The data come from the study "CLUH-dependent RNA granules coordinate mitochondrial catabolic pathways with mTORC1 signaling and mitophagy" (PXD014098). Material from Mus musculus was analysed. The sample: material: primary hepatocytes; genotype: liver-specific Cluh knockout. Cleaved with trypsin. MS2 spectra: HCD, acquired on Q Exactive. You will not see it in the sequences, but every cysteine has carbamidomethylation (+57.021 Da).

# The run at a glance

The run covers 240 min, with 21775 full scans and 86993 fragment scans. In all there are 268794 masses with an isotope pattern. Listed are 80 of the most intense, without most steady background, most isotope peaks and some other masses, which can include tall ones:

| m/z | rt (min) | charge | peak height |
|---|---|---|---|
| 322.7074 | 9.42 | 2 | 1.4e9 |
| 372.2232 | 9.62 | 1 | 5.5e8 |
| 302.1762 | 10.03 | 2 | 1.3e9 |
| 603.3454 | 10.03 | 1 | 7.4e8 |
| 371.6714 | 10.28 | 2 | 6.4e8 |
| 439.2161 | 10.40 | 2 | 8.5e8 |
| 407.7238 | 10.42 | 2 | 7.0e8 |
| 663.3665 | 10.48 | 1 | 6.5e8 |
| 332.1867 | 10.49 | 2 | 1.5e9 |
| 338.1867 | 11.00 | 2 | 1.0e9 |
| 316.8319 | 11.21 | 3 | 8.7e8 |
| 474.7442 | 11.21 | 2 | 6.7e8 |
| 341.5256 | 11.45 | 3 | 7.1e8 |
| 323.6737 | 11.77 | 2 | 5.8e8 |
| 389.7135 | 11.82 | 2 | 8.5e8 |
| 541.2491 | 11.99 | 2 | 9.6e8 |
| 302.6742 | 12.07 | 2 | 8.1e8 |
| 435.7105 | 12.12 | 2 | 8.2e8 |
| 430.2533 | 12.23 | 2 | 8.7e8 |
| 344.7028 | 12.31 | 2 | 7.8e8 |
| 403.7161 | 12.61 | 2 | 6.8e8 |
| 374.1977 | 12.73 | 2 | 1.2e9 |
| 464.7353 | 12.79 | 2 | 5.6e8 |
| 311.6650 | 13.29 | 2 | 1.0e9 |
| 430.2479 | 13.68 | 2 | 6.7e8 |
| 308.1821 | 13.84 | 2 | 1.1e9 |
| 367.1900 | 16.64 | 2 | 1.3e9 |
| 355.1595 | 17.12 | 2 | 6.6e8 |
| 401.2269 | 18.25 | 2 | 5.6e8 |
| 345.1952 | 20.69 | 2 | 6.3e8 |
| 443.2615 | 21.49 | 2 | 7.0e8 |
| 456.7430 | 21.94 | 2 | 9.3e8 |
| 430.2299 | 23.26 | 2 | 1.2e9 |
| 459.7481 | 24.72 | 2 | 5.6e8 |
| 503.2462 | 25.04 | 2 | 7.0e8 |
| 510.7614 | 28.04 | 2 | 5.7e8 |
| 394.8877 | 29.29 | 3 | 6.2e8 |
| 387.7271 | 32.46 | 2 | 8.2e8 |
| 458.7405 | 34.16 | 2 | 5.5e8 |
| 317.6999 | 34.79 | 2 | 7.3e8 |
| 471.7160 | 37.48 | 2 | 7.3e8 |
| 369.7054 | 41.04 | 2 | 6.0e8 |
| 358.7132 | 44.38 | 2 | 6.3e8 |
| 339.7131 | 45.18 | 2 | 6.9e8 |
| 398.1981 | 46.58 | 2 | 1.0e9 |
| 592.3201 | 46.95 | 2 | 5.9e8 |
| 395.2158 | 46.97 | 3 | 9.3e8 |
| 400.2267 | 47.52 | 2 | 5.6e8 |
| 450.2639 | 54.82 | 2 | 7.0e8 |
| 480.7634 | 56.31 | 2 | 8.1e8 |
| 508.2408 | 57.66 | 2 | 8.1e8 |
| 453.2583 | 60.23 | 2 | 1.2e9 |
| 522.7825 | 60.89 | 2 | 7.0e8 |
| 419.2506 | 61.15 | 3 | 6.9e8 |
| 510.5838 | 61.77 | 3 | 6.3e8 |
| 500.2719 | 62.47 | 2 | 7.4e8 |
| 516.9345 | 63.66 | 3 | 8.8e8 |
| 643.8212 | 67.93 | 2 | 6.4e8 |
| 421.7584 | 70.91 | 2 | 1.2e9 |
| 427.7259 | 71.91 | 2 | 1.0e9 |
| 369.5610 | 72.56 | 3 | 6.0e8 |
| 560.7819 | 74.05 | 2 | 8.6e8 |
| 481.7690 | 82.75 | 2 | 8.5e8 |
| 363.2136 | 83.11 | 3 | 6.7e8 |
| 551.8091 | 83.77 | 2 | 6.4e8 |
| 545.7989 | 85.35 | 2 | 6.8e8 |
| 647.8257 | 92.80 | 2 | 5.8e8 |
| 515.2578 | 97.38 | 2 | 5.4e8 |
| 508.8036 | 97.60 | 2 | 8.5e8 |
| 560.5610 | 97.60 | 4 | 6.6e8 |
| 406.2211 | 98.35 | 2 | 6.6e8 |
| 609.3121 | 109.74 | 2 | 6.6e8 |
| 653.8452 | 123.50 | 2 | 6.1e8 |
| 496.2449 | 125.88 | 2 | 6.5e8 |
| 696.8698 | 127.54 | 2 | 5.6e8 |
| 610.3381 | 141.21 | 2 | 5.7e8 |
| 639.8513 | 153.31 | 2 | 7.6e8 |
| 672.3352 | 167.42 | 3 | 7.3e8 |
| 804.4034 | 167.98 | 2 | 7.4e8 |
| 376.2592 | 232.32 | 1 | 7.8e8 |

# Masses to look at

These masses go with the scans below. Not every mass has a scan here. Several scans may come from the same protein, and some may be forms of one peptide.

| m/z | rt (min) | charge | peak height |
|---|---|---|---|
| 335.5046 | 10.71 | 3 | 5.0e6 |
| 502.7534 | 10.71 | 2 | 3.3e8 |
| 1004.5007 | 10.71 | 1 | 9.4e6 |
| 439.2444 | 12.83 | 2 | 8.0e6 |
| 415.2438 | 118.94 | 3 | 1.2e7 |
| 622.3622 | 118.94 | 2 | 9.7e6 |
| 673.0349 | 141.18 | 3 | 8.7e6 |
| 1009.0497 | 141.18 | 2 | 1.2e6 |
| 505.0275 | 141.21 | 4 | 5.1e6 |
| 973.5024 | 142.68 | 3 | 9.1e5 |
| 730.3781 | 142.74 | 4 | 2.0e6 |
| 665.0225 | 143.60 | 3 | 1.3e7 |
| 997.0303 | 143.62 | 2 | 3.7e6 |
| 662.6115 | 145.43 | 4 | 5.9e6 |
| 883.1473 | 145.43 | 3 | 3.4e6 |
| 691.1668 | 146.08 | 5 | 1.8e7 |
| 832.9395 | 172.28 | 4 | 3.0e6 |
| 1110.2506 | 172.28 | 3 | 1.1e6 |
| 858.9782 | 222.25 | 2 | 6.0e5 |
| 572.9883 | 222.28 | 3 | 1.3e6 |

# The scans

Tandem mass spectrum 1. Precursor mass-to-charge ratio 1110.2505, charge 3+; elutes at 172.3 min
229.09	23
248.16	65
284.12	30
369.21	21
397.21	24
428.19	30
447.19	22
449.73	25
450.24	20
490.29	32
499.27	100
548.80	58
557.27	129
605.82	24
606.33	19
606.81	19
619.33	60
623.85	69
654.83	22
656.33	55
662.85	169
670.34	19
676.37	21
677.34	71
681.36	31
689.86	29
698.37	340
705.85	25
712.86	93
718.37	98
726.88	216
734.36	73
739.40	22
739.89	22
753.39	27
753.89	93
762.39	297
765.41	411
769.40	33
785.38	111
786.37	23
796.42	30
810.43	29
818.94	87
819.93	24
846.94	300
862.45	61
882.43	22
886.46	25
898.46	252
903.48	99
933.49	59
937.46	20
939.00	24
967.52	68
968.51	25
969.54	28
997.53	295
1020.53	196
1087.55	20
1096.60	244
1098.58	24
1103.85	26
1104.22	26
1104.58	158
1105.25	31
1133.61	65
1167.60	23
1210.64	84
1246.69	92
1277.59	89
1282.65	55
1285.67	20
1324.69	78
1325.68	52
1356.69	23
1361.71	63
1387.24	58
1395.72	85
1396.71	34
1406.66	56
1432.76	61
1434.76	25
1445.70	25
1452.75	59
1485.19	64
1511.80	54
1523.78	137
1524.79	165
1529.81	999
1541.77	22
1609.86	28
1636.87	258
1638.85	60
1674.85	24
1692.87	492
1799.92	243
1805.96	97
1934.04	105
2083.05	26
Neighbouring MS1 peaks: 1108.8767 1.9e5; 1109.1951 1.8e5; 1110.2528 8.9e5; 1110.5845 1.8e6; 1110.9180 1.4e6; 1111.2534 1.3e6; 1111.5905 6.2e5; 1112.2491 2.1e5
What it could be:
1) REVGDVEIVVNNAGAIYPADLLSAKDEEITK 99%
Annotated peaks: {"y14": 1529.81, "y15": 1692.87, "y14²⁺": 765.41, "b13²⁺": 698.37, "y15²⁺": 846.94, "b15²⁺": 762.39, "b9": 997.53, "b16": 1636.87, "b8": 898.46, "b10": 1096.60, "b17": 1799.92, "b14²⁺": 726.88, "y9": 1020.53, "b12²⁺": 662.85, "b15+i": 1524.79, "parent-NH3³⁺": 1104.58, "b15": 1523.78, "b5": 557.27, "b7": 785.38, "b9²⁺": 499.27, "y16²⁺": 903.48, "b14-NH3²⁺": 718.37, "y16": 1805.96, "b15-NH3²⁺": 753.89, "y11": 1246.69, "b16²⁺": 818.94, "b13": 1395.72, "b11": 1210.64, "b12": 1324.69, "y6": 734.36, "y11²⁺": 623.85, "y18²⁺": 967.52, "y10": 1133.61, "y2": 248.16, "y12": 1361.71, "y7": 862.45, "y13": 1432.76, "y5": 619.33, "b14": 1452.75, "y8": 933.49, "b10²⁺": 548.80, "b6": 656.33, "y14-H2O": 1511.80, "y4": 490.29, "y12²⁺": 681.36, "PAD internal": 284.12, "b13-NH3²⁺": 689.86, "b16-NH3²⁺": 810.43, "a9": 969.54, "b15-H2O²⁺": 753.39, "b20": 2083.05, "b8²⁺": 449.73, "PADL internal": 397.21, "y15-H2O": 1674.85, "b21²⁺": 1098.58, "y17²⁺": 939.00, "b11²⁺": 605.82, "NN internal": 229.09, "YPAD internal": 447.19}

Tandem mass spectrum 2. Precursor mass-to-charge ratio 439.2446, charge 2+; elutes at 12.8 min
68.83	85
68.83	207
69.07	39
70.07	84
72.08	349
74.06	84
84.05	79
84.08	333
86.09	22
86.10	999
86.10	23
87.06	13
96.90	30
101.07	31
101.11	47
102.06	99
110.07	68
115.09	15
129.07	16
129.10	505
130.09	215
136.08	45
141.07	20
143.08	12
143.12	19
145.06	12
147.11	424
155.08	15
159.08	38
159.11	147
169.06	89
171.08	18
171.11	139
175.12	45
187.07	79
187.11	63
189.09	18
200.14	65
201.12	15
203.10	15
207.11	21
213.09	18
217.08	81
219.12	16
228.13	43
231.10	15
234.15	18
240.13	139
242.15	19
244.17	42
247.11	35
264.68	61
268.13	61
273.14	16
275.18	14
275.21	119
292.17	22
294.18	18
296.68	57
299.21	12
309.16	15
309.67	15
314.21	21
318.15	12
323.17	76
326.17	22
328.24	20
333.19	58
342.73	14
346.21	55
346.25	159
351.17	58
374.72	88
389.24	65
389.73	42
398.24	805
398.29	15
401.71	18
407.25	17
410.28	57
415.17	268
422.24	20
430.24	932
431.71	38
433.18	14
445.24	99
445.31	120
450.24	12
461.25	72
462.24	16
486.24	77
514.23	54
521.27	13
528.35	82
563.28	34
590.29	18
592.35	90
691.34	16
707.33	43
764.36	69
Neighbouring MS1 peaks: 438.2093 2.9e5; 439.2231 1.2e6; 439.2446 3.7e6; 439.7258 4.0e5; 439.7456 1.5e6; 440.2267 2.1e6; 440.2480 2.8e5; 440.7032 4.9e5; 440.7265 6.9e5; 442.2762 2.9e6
What it could be:
1) EGVM(ox)VAKK 99%
Annotated peaks: {"parent-H2O²⁺": 430.24, "y1-H2O": 129.10, "y1": 147.11, "imm(V)": 72.08, "imm(K-NH3)": 84.08, "b4-H2O": 415.17, "y1-NH3": 130.09, "y3": 346.25, "y4": 445.31, "y2": 275.21, "a1": 102.06, "y5": 592.35, "b2-H2O": 169.06, "y7²⁺": 374.72, "y5-CH4SO": 528.35, "b2": 187.07, "imm(E-H2O)": 84.05, "y5-CH4SO²⁺": 264.68, "b3-H2O": 268.13, "y5²⁺": 296.68, "y6²⁺": 346.21, "b5-H2O": 514.23, "imm(K)": 101.11, "a2": 159.08, "y6-CH4SO²⁺": 314.21, "y3-H2O": 328.24, "parent-CH4SO²⁺": 407.25, "y7-CH4SO²⁺": 342.73, "b4": 433.18, "VAK internal": 299.21}

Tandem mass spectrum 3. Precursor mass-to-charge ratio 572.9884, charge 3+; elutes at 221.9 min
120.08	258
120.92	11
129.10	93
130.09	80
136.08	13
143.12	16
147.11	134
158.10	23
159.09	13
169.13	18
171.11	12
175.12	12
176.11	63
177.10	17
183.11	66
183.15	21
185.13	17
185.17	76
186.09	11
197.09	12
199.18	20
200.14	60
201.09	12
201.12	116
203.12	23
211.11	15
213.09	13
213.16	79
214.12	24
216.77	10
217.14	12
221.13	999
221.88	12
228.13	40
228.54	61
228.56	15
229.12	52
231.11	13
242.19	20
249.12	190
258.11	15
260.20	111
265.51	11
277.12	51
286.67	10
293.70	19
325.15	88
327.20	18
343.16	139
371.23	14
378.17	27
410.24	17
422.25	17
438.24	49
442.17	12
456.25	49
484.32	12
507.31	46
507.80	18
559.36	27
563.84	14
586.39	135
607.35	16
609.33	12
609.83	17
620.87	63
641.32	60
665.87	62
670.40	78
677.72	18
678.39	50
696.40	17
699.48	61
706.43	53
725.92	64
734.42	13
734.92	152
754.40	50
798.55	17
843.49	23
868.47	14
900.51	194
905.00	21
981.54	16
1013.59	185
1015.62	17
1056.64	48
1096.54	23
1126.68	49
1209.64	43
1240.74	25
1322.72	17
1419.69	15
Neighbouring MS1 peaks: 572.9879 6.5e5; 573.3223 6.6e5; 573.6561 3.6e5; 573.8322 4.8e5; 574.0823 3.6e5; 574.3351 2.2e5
What it could be:
1) TFEVNILGHFWIIK 99%
Annotated peaks: {"a2": 221.13, "imm(F)": 120.08, "y7": 900.51, "b2": 249.12, "y8": 1013.59, "y12²⁺": 734.92, "EVN internal": 343.16, "y1": 147.11, "EV-CO internal": 201.12, "y2": 260.20, "y1-H2O": 129.10, "EVN-H2O internal": 325.15, "y1-NH3": 130.09, "y11²⁺": 670.40, "y12-H2O²⁺": 725.92, "y10²⁺": 620.87, "NI-CO internal": 200.14, "y5": 706.43, "EV internal": 229.12, "FE internal": 277.12, "y9": 1126.68, "EVNI internal": 456.25, "y8²⁺": 507.31, "NI internal": 228.13, "b3": 378.17, "y4": 559.36, "y10": 1240.74, "VN internal": 214.12, "y6": 843.49, "y2-H2O": 242.19, "VNI internal": 327.20, "y6²⁺": 422.25, "LG-CO internal": 143.12, "EV-H2O internal": 211.11, "y9²⁺": 563.84, "imm(W)": 159.09, "b2-H2O": 231.11, "LG internal": 171.11}
Likely also present: VLLASPDLQEAVEEVLPTLKK, 4+, precursor 573.83. Ions: b2 213.16, b5 484.32, y5 586.39, b7 696.40, y6 699.48, y7 798.55, y9 1056.64

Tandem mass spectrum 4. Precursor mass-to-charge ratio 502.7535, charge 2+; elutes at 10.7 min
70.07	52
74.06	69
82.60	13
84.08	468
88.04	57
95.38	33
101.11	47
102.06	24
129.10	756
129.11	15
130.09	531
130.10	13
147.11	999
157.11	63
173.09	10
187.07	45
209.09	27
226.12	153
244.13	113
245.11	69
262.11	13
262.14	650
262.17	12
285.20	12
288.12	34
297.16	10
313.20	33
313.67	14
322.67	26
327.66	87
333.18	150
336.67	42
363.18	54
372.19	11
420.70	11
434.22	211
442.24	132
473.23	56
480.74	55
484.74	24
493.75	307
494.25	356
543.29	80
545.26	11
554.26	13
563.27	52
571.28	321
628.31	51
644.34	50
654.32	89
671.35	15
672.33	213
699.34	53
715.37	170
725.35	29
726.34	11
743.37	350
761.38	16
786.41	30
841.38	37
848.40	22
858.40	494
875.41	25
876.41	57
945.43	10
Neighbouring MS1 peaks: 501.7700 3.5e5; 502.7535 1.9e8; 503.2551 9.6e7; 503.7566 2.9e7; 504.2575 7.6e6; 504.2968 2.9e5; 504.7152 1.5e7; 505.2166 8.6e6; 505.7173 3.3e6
What it could be:
1) RGVEETADK 99%
Annotated peaks: {"y1": 147.11, "y1-H2O": 129.10, "y2": 262.14, "y1-NH3": 130.09, "b8": 858.40, "imm(K-NH3)": 84.08, "parent-NH3²⁺": 494.25, "b7": 743.37, "b5": 571.28, "parent-H2O²⁺": 493.75, "b6": 672.33, "y4": 434.22, "a7": 715.37, "y3": 333.18, "b4": 442.24, "y2-H2O": 244.13, "b6-H2O": 654.32, "b6-H2O²⁺": 327.66, "a5": 543.29, "y2-NH3": 245.11, "imm(T)": 74.06, "imm(D)": 88.04, "b7-H2O²⁺": 363.18, "y5": 563.27, "a6": 644.34, "imm(K)": 101.11, "AD internal": 187.07, "b6²⁺": 336.67, "b8-NH3": 841.38, "TAD internal": 288.12, "b3": 313.20, "b7-H2O": 725.35, "imm(E)": 102.06, "y8": 848.40, "b5-NH3": 554.26, "a3": 285.20, "b7-NH3": 726.34, "b8-H2O²⁺": 420.70, "y5-H2O": 545.26, "b7²⁺": 372.19, "TA internal": 173.09}

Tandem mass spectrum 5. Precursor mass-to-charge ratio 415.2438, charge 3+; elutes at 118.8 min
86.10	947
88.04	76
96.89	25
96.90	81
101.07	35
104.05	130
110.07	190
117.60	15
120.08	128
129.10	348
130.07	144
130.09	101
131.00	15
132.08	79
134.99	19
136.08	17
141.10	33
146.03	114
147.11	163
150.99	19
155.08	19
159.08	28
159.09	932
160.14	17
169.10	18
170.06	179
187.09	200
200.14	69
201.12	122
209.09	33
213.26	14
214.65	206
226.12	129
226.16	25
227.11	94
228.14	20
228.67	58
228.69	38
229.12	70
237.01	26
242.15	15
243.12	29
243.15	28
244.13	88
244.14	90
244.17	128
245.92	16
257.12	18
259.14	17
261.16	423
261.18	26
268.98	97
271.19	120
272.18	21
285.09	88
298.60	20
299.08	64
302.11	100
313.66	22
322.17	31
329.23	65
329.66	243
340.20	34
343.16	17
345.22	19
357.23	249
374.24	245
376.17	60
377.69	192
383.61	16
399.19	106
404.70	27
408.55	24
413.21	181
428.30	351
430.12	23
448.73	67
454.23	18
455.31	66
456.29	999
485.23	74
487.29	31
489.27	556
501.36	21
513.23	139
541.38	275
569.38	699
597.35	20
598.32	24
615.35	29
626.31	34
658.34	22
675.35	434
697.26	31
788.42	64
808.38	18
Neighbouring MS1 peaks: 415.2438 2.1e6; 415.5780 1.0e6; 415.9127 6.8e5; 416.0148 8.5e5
What it could be:
1) SRLVLWDINK 99%
Annotated peaks: {"b4": 456.29, "imm(L/I)": 86.10, "imm(W)": 159.09, "b5": 569.38, "y4": 489.27, "y5": 675.35, "y2": 261.16, "a4": 428.30, "y1-H2O": 129.10, "a5": 541.38, "b3": 357.23, "y3": 374.24, "y5-NH3²⁺": 329.66, "y1": 147.11, "DI-CO internal": 201.12, "y1-NH3": 130.09, "WD internal": 302.11, "b2-NH3": 227.11, "b2": 244.14, "y2-NH3": 244.13, "imm(D)": 88.04, "DI internal": 229.12, "IN-CO internal": 200.14, "a3": 329.23, "y6": 788.42, "b3-NH3": 340.20, "y2-H2O": 243.15, "IN internal": 228.14, "DIN internal": 343.16}

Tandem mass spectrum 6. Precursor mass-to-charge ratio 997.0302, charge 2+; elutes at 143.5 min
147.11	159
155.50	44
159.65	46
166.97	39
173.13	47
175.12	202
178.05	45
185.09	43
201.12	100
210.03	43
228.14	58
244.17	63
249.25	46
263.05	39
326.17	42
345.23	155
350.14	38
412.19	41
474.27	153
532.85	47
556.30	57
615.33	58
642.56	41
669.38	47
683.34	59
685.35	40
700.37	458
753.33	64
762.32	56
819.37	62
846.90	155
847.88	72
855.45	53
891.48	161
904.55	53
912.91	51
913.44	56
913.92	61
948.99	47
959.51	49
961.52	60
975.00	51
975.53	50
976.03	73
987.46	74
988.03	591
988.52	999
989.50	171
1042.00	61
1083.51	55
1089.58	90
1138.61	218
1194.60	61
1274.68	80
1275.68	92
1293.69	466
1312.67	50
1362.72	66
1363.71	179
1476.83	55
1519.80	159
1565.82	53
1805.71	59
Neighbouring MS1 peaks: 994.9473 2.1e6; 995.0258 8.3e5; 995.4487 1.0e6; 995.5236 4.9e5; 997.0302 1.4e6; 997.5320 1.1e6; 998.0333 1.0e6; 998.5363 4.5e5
What it could be:
1) NPSTRLWPVLEPEEVAR 90%
Annotated peaks: {"parent-NH3²⁺": 988.52, "parent-H2O²⁺": 988.03, "b11": 1293.69, "y6": 700.37, "y10": 1138.61, "y1": 175.12, "y15²⁺": 891.48, "b13": 1519.80, "y3": 345.23, "y4": 474.27, "b11-H2O": 1275.68, "y6-NH3": 683.34, "b7": 855.45, "b6": 669.38, "PS internal": 185.09}

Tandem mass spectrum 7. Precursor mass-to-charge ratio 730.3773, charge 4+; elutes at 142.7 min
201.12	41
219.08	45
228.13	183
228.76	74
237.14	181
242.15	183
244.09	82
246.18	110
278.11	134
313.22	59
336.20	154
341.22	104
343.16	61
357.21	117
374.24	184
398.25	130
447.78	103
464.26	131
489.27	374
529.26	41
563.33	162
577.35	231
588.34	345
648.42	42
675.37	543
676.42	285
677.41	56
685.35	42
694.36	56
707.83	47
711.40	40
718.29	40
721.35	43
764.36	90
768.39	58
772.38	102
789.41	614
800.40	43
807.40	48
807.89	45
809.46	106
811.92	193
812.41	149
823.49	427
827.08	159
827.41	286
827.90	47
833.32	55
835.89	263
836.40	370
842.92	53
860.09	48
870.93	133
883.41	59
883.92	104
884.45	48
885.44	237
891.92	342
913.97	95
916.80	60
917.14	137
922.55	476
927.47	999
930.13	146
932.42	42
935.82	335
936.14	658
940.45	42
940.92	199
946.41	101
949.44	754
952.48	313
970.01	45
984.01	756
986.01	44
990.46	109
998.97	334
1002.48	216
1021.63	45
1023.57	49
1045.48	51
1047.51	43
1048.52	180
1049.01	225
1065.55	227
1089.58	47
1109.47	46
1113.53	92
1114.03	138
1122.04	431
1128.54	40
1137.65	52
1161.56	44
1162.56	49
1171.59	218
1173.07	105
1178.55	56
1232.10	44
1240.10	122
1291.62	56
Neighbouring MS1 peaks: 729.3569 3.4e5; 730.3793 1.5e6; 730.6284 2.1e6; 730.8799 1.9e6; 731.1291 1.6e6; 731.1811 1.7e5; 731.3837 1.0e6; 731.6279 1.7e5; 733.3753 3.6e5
What it could be:
1) LGAVVHVFVVDCSNRAEIYNSVDQVK 99%
Annotated peaks: {"b17²⁺": 927.47, "b18²⁺": 984.01, "y16²⁺": 949.44, "y7": 789.41, "y6": 675.37, "b9": 922.55, "y19²⁺": 1122.04, "b8": 823.49, "y4": 489.27, "y5": 588.34, "y15²⁺": 891.92, "y25³⁺": 935.82, "y17²⁺": 998.97, "y8": 952.48, "y21³⁺+i": 827.41, "b7": 676.42, "b6": 577.35, "y9": 1065.55, "y20²⁺": 1171.59, "y16-NH3²⁺": 940.92, "y14²⁺": 811.92, "y3": 374.24, "b3": 242.15, "QV internal": 228.13, "VH internal": 237.14, "y18²⁺": 1048.52, "y21³⁺": 827.08, "VVH internal": 336.20, "y19-NH3²⁺+i": 1114.03, "y24³⁺+i": 917.14, "YN internal": 278.11, "y21²⁺": 1240.10, "y3-NH3": 357.21, "y2": 246.18, "y17-NH3²⁺": 990.46, "b4": 341.22, "y15-NH3²⁺+i": 883.92, "y7-NH3": 772.38, "y19-NH3²⁺": 1113.53, "DQ internal": 244.09, "VDQ internal": 343.16, "y24³⁺": 916.80, "a4": 313.22, "y15-NH3²⁺": 883.41, "y13²⁺": 768.39, "y20-H2O²⁺": 1162.56, "y22³⁺": 860.09, "b10": 1021.63, "a7": 648.42, "y16-H2O²⁺": 940.45}

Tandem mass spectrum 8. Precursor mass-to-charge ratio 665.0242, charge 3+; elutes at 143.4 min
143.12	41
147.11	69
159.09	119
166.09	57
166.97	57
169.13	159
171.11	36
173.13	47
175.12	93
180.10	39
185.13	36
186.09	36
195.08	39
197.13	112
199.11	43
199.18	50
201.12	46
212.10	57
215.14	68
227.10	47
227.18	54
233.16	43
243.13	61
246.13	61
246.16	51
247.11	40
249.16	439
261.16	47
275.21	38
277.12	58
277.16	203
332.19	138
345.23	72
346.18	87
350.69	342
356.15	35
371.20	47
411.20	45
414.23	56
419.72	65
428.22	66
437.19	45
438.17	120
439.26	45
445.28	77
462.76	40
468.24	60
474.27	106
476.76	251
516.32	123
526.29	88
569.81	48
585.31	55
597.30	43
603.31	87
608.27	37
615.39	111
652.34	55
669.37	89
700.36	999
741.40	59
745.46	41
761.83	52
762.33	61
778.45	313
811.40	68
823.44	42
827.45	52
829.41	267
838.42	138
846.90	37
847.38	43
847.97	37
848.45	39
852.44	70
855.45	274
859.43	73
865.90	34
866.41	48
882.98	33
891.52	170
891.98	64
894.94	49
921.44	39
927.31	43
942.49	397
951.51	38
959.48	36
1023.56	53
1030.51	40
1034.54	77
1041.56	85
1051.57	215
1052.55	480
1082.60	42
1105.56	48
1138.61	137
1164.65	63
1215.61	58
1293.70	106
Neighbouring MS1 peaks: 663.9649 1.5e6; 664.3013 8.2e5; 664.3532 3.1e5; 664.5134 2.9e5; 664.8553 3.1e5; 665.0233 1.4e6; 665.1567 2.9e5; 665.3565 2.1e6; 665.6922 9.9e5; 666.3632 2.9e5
Same neutral mass as scan 6, in a different charge state and at about the same time. Recurring here: that scan's b6, b7, b11, y1, y3, y4, y6 and y10.
What it could be:
1) NPSTRLWPVLEPEEVAR 99%
Annotated peaks: {"y6": 700.36, "y8": 942.49, "y6²⁺": 350.69, "b7": 855.45, "y7": 829.41, "b8²⁺": 476.76, "b9": 1051.57, "PV-CO internal": 169.13, "b7-NH3": 838.42, "y10": 1138.61, "imm(W)": 159.09, "PV internal": 197.13, "y4": 474.27, "b11": 1293.70, "y1": 175.12, "b6": 669.37, "b9²⁺": 526.29, "y5": 603.31, "y9": 1041.56, "b9-NH3": 1034.54, "y3": 345.23, "y7-H2O": 811.40, "LE-CO internal": 215.14, "b7²⁺": 428.22, "b7-NH3²⁺": 419.72, "b10": 1164.65, "LE internal": 243.13, "b8-NH3²⁺": 468.24, "PSTRLW internal": 741.40, "b2": 212.10, "b6-NH3": 652.34, "a7": 827.45, "y2": 246.16, "y10²⁺": 569.81, "EP internal": 227.10, "PVLE internal": 439.26, "EP-CO internal": 199.11, "VA-CO internal": 143.12, "b2-NH3": 195.08, "y14²⁺": 847.97, "VA internal": 171.11, "EPE internal": 356.15, "y15-NH3²⁺": 882.98}

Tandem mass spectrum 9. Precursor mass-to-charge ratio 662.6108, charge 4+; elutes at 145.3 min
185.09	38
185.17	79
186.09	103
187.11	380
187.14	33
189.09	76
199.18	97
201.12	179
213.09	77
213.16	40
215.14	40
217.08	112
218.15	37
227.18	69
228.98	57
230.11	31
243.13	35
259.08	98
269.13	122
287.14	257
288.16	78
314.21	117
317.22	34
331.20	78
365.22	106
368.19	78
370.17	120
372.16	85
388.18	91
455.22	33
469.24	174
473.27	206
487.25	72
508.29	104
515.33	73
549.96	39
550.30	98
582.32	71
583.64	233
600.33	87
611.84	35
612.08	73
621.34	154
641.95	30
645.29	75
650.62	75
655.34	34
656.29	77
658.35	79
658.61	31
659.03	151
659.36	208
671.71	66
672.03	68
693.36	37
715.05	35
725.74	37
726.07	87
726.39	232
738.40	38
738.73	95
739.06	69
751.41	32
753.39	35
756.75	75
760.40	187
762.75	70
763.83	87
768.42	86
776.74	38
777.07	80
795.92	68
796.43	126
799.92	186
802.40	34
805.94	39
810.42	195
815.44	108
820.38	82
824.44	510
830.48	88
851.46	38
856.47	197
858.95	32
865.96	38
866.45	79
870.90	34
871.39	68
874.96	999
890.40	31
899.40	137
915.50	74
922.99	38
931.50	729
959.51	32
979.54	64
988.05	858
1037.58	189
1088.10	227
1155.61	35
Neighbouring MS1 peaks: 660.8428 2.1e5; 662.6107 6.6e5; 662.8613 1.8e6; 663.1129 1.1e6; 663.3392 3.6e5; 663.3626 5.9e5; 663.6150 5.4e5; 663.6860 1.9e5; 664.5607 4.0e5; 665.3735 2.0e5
What it could be:
1) SVTGQTVLITGAGHGIGRLTAYEFAK 99%
Annotated peaks: {"y17²⁺": 874.96, "y19²⁺": 988.05, "y18²⁺": 931.50, "y16²⁺": 824.44, "b2": 187.11, "TGQ internal": 287.14, "y17³⁺": 583.64, "y21²⁺": 1088.10, "y19³⁺+i": 659.36, "y20²⁺": 1037.58, "y14²⁺": 760.40, "y2-NH3": 201.12, "y18³⁺": 621.34, "y19³⁺": 659.03, "y15²⁺+i": 796.43, "TGQ-H2O internal": 269.13, "TVL internal": 314.21, "y3": 365.22, "GQ internal": 186.09, "LI-CO internal": 199.18, "TGQT internal": 388.18, "y21³⁺+i": 726.07, "y22³⁺": 768.42, "y17-NH3²⁺": 866.45, "parent-NH3⁴⁺": 658.35, "VL-CO internal": 185.17, "b3": 288.16, "LI internal": 227.18, "y15²⁺": 795.92, "y19-NH3²⁺": 979.54, "IT internal": 215.14, "VL internal": 213.16, "y16³⁺": 549.96, "y17-H2O²⁺": 865.96, "b16-NH3²⁺": 738.40, "y18-NH3²⁺": 922.99, "y21³⁺": 725.74, "y2": 218.15, "y10": 1155.61, "b7-H2O": 655.34, "IT-CO internal": 187.14, "b5-H2O": 455.22, "y14-H2O²⁺": 751.41, "QT internal": 230.11}

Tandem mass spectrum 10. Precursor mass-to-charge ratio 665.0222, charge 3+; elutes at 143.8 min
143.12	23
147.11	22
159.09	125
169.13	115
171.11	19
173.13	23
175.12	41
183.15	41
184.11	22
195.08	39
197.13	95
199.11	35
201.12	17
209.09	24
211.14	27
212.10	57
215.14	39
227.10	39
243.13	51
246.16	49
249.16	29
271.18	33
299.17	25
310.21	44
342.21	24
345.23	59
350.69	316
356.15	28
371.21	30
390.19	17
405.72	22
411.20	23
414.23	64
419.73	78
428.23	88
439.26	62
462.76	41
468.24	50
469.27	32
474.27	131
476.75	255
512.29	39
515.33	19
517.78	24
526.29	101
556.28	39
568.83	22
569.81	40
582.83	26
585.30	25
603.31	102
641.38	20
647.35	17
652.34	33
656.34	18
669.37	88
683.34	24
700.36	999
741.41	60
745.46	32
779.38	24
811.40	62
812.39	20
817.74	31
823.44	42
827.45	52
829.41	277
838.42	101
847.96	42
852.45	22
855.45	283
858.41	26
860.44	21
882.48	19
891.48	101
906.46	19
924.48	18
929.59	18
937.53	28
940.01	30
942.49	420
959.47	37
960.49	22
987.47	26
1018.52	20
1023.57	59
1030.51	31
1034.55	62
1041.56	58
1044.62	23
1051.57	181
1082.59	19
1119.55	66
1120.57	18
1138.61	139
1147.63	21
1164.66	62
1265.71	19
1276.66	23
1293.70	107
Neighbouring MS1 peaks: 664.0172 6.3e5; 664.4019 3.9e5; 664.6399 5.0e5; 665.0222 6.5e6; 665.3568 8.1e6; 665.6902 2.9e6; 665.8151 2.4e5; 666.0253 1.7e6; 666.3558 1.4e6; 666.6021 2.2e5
The same neutral mass as scan 6, in a different charge state and at about the same time. The peaks in common include that scan's b7, b11, y1, y3, y4, y6, y10 and y15²⁺.
What it could be:
1) NPSTRLWPVLEPEEVAR 99%
Annotated peaks: {"y6": 700.36, "y8": 942.49, "y6²⁺": 350.69, "b7": 855.45, "y7": 829.41, "b8²⁺": 476.75, "b9": 1051.57, "y10": 1138.61, "y4": 474.27, "imm(W)": 159.09, "PV-CO internal": 169.13, "b11": 1293.70, "y5": 603.31, "b9²⁺": 526.29, "b7-NH3": 838.42, "y15²⁺": 891.48, "PV internal": 197.13, "b6": 669.37, "b7²⁺": 428.23, "b9-NH3": 1034.55, "b10": 1164.66, "y7-H2O": 811.40, "PVLE internal": 439.26, "PSTRLW internal": 741.41, "y3": 345.23, "a9": 1023.57, "y9": 1041.56, "b2": 212.10, "a7": 827.45, "LE internal": 243.13, "b8-NH3²⁺": 468.24, "y2": 246.16, "PVL internal": 310.21, "y14²⁺": 847.96, "y1": 175.12, "y10²⁺": 569.81, "LE-CO internal": 215.14, "b5": 556.28, "b2-NH3": 195.08, "EP internal": 227.10, "EP-CO internal": 199.11, "b6-NH3": 652.34, "y16²⁺": 940.01, "EPE internal": 356.15, "b10²⁺": 582.83, "y5-H2O": 585.30, "y6-NH3": 683.34, "b9-NH3²⁺": 517.78, "EP-H2O internal": 209.09, "VA-CO internal": 143.12, "a2": 184.11, "b10-NH3": 1147.63, "y15-H2O²⁺": 882.48, "VA internal": 171.11, "y8-H2O": 924.48}

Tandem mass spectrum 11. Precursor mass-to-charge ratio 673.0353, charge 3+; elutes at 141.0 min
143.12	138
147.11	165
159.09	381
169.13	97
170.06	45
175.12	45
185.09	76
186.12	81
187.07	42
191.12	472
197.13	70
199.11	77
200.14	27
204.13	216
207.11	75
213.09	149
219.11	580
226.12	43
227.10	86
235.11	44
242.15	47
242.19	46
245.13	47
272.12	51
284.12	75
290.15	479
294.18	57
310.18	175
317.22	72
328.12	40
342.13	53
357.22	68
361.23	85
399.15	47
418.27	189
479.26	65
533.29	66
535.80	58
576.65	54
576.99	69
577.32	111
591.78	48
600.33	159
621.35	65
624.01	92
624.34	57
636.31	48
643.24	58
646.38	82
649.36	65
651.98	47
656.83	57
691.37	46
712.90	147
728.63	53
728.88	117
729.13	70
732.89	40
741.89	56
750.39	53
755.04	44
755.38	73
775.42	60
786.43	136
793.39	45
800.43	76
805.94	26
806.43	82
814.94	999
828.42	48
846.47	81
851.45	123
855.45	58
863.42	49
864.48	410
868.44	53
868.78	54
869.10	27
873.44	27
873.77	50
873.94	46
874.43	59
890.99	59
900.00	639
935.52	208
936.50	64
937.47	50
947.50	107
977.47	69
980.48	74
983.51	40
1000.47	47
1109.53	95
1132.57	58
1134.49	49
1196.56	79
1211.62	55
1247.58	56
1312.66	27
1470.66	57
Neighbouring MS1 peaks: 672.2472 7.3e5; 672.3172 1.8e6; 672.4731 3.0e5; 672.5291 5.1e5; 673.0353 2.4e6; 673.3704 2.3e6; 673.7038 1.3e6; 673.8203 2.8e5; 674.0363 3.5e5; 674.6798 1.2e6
What it could be:
1) FAAVGFHRALTAELDTLGK 99%
Annotated peaks: {"y15²⁺": 814.94, "y17²⁺": 900.00, "b2": 219.11, "b3": 290.15, "a2": 191.12, "y16²⁺": 864.48, "y2": 204.13, "y18²⁺": 935.52, "y4": 418.27, "y1": 147.11, "y17³⁺": 600.33, "y13²⁺": 712.90, "y14²⁺": 786.43, "b11-H2O²⁺": 577.32, "y9": 947.50, "y18³⁺": 624.01, "y6": 646.38, "y15-NH3²⁺": 806.43, "y2-H2O": 186.12, "y8": 846.47, "y3": 317.22, "y16³⁺+i": 576.99, "ALTA internal": 357.22, "y5": 533.29, "b9²⁺": 479.26, "y7": 775.42, "y17-H2O²⁺": 890.99, "b10²⁺": 535.80, "y16³⁺": 576.65, "AAV internal": 242.15, "y15-H2O²⁺": 805.94}

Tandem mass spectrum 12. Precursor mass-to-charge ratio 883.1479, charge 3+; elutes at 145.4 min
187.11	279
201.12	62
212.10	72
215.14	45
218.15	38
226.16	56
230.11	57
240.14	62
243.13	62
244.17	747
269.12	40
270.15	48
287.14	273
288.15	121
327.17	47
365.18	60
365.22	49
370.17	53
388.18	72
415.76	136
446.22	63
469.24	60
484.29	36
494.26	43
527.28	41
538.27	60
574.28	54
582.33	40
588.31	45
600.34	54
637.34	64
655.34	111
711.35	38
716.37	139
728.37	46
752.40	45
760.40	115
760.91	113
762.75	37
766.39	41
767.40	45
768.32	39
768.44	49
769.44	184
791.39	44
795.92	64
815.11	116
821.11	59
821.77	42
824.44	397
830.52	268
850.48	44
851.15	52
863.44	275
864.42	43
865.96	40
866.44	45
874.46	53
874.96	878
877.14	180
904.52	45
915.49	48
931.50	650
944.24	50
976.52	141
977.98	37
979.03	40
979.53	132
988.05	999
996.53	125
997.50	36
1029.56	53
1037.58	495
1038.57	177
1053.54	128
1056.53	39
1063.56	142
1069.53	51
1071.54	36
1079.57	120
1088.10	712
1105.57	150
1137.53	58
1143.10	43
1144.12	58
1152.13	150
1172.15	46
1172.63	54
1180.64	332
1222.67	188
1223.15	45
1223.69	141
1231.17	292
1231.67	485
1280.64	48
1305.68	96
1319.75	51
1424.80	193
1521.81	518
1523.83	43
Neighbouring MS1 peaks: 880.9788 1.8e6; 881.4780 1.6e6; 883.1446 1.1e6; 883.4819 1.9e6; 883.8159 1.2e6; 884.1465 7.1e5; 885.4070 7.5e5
Same neutral mass as scan 9, in a different charge state and at about the same time. The peaks in common include scan 9's y14²⁺, y15²⁺, y16²⁺, y17²⁺, y18²⁺, y19²⁺, y20²⁺ and y21²⁺.
What it could be:
1) SVTGQTVLITGAGHGIGRLTAYEFAK 99%
Annotated peaks: {"y19²⁺": 988.05, "y17²⁺": 874.96, "y21²⁺": 1088.10, "y18²⁺": 931.50, "y20²⁺": 1037.58, "y24²⁺+i": 1231.67, "y16²⁺": 824.44, "y23²⁺": 1180.64, "y24²⁺": 1231.17, "b2": 187.11, "TGQ internal": 287.14, "y24-NH3²⁺": 1222.67, "parent-H2O³⁺": 877.14, "y22²⁺": 1152.13, "y19-NH3²⁺": 979.53, "b3": 288.15, "y21-NH3²⁺": 1079.57, "y14²⁺": 760.40, "b7-H2O": 655.34, "b14-NH3": 1305.68, "TGQT internal": 388.18, "QT-H2O internal": 212.10, "y15²⁺": 795.92, "y2-NH3": 201.12, "y24³⁺": 821.11, "QT internal": 230.11, "b6": 574.28, "y3": 365.22, "b8-H2O": 768.44, "b3-H2O": 270.15, "b4-H2O": 327.17, "y6": 728.37, "y17-NH3²⁺": 866.44, "IT internal": 215.14, "y4": 494.26, "TGQ-H2O internal": 269.12, "y17-H2O²⁺": 865.96, "y19-H2O²⁺": 979.03, "y2": 218.15}
Likely also present: DDTESLEIFQNEVAR, 2+, precursor 883.42. Ions: y5 588.31, y6 716.37, y7 863.44, y8 976.52, y9 1105.57

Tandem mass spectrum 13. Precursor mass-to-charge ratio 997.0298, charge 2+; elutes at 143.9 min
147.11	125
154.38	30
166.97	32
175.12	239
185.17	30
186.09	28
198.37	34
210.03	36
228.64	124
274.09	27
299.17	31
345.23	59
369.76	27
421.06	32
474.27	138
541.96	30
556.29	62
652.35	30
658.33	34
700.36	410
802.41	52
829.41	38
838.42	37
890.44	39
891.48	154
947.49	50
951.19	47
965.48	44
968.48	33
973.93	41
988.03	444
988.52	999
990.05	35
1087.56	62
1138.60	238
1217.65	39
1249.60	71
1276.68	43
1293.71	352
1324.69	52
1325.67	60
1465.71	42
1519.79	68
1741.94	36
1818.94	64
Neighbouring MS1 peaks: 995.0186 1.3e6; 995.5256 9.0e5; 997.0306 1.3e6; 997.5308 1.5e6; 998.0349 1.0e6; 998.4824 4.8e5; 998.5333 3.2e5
The same neutral mass as scan 10, in a different charge state and at about the same time. Recurring here: that scan's b11, y1, y3, y4, y6, y7, y10 and y15²⁺.
What it could be:
1) NPSTRLWPVLEPEEVAR 99%
Annotated peaks: {"parent-NH3²⁺": 988.52, "parent-H2O²⁺": 988.03, "y6": 700.36, "b11": 1293.71, "y1": 175.12, "y10": 1138.60, "y15²⁺": 891.48, "y4": 474.27, "b13": 1519.79, "b16": 1818.94, "b5": 556.29, "y3": 345.23, "y11": 1324.69, "b11-NH3": 1276.68, "y7": 829.41, "b7-NH3": 838.42, "b6-NH3": 652.35}

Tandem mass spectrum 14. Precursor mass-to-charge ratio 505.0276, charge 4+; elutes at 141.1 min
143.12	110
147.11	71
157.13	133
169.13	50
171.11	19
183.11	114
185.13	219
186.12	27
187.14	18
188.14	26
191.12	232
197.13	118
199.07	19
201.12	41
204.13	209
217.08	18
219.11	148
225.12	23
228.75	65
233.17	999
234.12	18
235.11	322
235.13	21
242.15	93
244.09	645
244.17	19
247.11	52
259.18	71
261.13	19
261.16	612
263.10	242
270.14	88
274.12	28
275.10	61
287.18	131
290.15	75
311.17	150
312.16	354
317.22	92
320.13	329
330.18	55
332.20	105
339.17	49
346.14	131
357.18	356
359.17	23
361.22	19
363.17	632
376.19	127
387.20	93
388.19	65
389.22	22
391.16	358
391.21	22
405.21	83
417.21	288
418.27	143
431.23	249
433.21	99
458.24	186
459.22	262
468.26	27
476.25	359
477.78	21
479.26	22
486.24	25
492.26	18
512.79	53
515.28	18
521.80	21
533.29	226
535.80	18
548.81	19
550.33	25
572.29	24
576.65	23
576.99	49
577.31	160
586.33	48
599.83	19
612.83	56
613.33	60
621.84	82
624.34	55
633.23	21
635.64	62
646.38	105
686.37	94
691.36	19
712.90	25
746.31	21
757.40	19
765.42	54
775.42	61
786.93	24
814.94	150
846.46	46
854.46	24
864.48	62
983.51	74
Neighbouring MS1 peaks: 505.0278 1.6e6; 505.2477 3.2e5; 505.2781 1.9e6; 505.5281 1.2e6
Same neutral mass as scan 11, in a different charge state and at about the same time. Recurring here: that scan's y5, y6, y7, y8, y13²⁺, y15²⁺, y16²⁺ and y16³⁺.
What it could be:
1) FAAVGFHRALTAELDTLGK 99%
Annotated peaks: {"a2": 191.12, "y5": 533.29, "y2": 204.13, "b11-H2O²⁺": 577.31, "y15²⁺": 814.94, "b2": 219.11, "y4": 418.27, "y6": 646.38, "b13²⁺": 686.37, "AAV internal": 242.15, "y3": 317.22, "b12²⁺": 621.84, "b3": 290.15, "y1": 147.11, "y16²⁺": 864.48, "y7": 775.42, "b12-NH3²⁺": 613.33, "b12-H2O²⁺": 612.83, "b11²⁺": 586.33, "y8": 846.46, "y4-NH3²⁺": 201.12, "y2-H2O": 186.12, "y18⁴⁺": 468.26, "y13²⁺": 712.90, "y16³⁺": 576.65, "b9²⁺": 479.26, "b4": 389.22, "a4": 361.22, "y7-H2O": 757.40, "y5-H2O": 515.28, "b10²⁺": 535.80}

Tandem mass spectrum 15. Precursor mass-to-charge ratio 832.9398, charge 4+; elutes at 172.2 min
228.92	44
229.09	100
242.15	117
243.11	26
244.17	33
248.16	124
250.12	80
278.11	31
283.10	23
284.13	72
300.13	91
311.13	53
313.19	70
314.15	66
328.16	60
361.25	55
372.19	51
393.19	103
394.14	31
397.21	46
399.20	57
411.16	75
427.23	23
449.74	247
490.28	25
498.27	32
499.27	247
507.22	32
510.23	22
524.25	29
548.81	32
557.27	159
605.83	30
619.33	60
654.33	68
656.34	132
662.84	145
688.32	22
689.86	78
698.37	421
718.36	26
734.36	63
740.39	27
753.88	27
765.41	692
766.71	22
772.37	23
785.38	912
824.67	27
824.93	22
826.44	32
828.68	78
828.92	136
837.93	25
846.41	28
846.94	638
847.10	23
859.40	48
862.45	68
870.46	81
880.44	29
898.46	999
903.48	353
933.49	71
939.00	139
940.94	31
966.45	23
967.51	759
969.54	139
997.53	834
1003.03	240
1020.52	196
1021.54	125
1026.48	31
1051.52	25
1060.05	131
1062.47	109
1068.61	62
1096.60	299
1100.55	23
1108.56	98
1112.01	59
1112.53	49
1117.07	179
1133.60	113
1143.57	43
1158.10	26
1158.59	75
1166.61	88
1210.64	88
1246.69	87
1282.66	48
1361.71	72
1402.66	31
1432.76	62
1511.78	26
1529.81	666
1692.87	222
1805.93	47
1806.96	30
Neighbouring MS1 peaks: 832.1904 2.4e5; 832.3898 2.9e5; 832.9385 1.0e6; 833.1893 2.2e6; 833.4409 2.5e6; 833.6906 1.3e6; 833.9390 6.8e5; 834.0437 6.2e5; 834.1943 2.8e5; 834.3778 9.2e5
The same neutral mass as scan 1, in a different charge state and at about the same time. Shared peaks include scan 1's y13, y14, y14²⁺, y15, y15²⁺, y16²⁺, y17²⁺ and y18²⁺.
What it could be:
1) REVGDVEIVVNNAGAIYPADLLSAKDEEITK 99%
Annotated peaks: {"b8": 898.46, "b7": 785.38, "b9": 997.53, "y18²⁺": 967.51, "y14²⁺": 765.41, "y14": 1529.81, "y15²⁺": 846.94, "b13²⁺": 698.37, "y16²⁺": 903.48, "b10": 1096.60, "b9²⁺": 499.27, "b8²⁺": 449.74, "y19²⁺": 1003.03, "y15": 1692.87, "y9": 1020.52, "y21²⁺": 1117.07, "b5": 557.27, "b12²⁺": 662.84, "y17²⁺": 939.00, "a9": 969.54, "b6": 656.34, "y20²⁺": 1060.05, "y2": 248.16, "GAI internal": 242.15, "y10": 1133.60, "b7²⁺": 393.19, "NN internal": 229.09, "y21-NH3²⁺": 1108.56, "NNA internal": 300.13, "b11": 1210.64, "y22²⁺": 1166.61, "y11": 1246.69, "a8": 870.46, "parent-NH3⁴⁺": 828.68, "b13-NH3²⁺": 689.86, "y12": 1361.71, "PAD internal": 284.13, "y8": 933.49, "VVN internal": 313.19, "y7": 862.45, "b12-NH3²⁺": 654.33, "NAGA internal": 314.15, "y6": 734.36, "y13": 1432.76, "a10": 1068.61, "VNN internal": 328.16, "y5": 619.33, "VNNA internal": 399.20, "y3": 361.25, "PADL internal": 397.21, "b10²⁺": 548.81, "b11²⁺": 605.83, "b8-H2O": 880.44, "b15-NH3²⁺": 753.88, "y14-H2O": 1511.78, "y22-NH3²⁺": 1158.10, "b14-NH3²⁺": 718.36, "NAG internal": 243.11, "y4": 490.28, "y15-H2O²⁺": 837.93, "VVNN internal": 427.23}

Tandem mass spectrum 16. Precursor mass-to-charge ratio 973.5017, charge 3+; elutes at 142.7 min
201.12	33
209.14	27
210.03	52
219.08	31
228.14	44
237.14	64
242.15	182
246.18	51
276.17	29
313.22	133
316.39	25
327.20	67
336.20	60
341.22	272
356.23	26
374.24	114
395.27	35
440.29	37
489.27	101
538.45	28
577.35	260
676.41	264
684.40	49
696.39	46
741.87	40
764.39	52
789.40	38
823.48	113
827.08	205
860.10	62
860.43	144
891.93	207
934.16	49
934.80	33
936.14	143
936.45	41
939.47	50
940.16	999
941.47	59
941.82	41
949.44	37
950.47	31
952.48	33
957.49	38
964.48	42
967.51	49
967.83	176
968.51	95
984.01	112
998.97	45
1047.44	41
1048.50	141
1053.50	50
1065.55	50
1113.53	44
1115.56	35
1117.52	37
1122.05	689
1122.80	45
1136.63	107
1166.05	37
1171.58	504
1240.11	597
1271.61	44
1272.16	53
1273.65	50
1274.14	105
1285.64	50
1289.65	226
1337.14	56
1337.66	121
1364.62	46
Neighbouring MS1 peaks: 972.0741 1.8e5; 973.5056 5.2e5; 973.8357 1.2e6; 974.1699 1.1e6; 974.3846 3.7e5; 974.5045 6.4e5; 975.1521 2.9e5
Same neutral mass as scan 7, at another charge and at about the same time. The peaks in common include scan 7's y9, y15²⁺, y16²⁺, y17²⁺, y18²⁺, y19²⁺, y20²⁺ and y21²⁺.
What it could be:
1) LGAVVHVFVVDCSNRAEIYNSVDQVK 99%
Annotated peaks: {"y19²⁺": 1122.05, "y21²⁺": 1240.11, "y20²⁺": 1171.58, "b4": 341.22, "b7": 676.41, "b6": 577.35, "y22²⁺": 1289.65, "y15²⁺": 891.93, "b3": 242.15, "parent-NH3³⁺": 967.83, "y18²⁺": 1048.50, "a4": 313.22, "y3": 374.24, "b8": 823.48, "b18²⁺": 984.01, "b11": 1136.63, "y4": 489.27, "GAVV internal": 327.20, "VH internal": 237.14, "VVH internal": 336.20, "b24²⁺": 1337.14, "y2": 246.18, "y9": 1065.55, "parent-H2O³⁺": 967.51, "y17²⁺": 998.97, "y19-NH3²⁺": 1113.53, "QV internal": 228.14, "y7": 789.40, "b5": 440.29, "y16²⁺": 949.44, "y8": 952.48, "VH-CO internal": 209.14, "y3-H2O": 356.23}

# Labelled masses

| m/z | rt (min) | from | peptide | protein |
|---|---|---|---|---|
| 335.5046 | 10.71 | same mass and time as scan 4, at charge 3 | RGVEETADK | Hsd17b13 |
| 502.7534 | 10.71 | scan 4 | RGVEETADK | Hsd17b13 |
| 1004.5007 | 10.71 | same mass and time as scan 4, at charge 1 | RGVEETADK | Hsd17b13 |
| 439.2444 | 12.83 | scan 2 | EGVM(ox)VAKK | Plec (or a close relative) |
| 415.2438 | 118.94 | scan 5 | SRLVLWDINK | Hsd17b13 |
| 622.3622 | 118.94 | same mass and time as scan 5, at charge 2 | SRLVLWDINK | Hsd17b13 |
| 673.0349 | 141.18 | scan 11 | FAAVGFHRALTAELDTLGK | Hsd17b13 |
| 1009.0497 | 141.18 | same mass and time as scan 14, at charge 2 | FAAVGFHRALTAELDTLGK | Hsd17b13 |
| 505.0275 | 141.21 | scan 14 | FAAVGFHRALTAELDTLGK | Hsd17b13 |
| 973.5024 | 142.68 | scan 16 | LGAVVHVFVVDCSNRAEIYNSVDQVK | Hsd17b13 |
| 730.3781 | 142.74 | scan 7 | LGAVVHVFVVDCSNRAEIYNSVDQVK | Hsd17b13 |
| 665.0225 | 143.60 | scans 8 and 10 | NPSTRLWPVLEPEEVAR | Hsd17b13 |
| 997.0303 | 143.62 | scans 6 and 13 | NPSTRLWPVLEPEEVAR | Hsd17b13 |
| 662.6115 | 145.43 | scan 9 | SVTGQTVLITGAGHGIGRLTAYEFAK | Hsd17b13 |
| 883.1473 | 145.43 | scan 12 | SVTGQTVLITGAGHGIGRLTAYEFAK | Hsd17b13 |
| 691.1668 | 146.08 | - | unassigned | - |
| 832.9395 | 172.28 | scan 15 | REVGDVEIVVNNAGAIYPADLLSAKDEEITK | Hsd17b13 |
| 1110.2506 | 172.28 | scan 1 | REVGDVEIVVNNAGAIYPADLLSAKDEEITK | Hsd17b13 |
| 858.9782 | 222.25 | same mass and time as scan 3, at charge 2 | TFEVNILGHFWIIK | Hsd17b13 |
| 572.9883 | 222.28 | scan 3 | TFEVNILGHFWIIK | Hsd17b13 |

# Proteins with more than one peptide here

- Scans 1, 3, 4, 5, 6, 7, 8, 9, 10, 11, 12, 13, 14, 15 and 16: 8 peptides of 17-beta-hydroxysteroid dehydrogenase 13 (Hsd17b13, Q8VCR2). These scans cover residues 33-58, 61-79, 83-153, 190-208 and 228-244 of its 304 residues.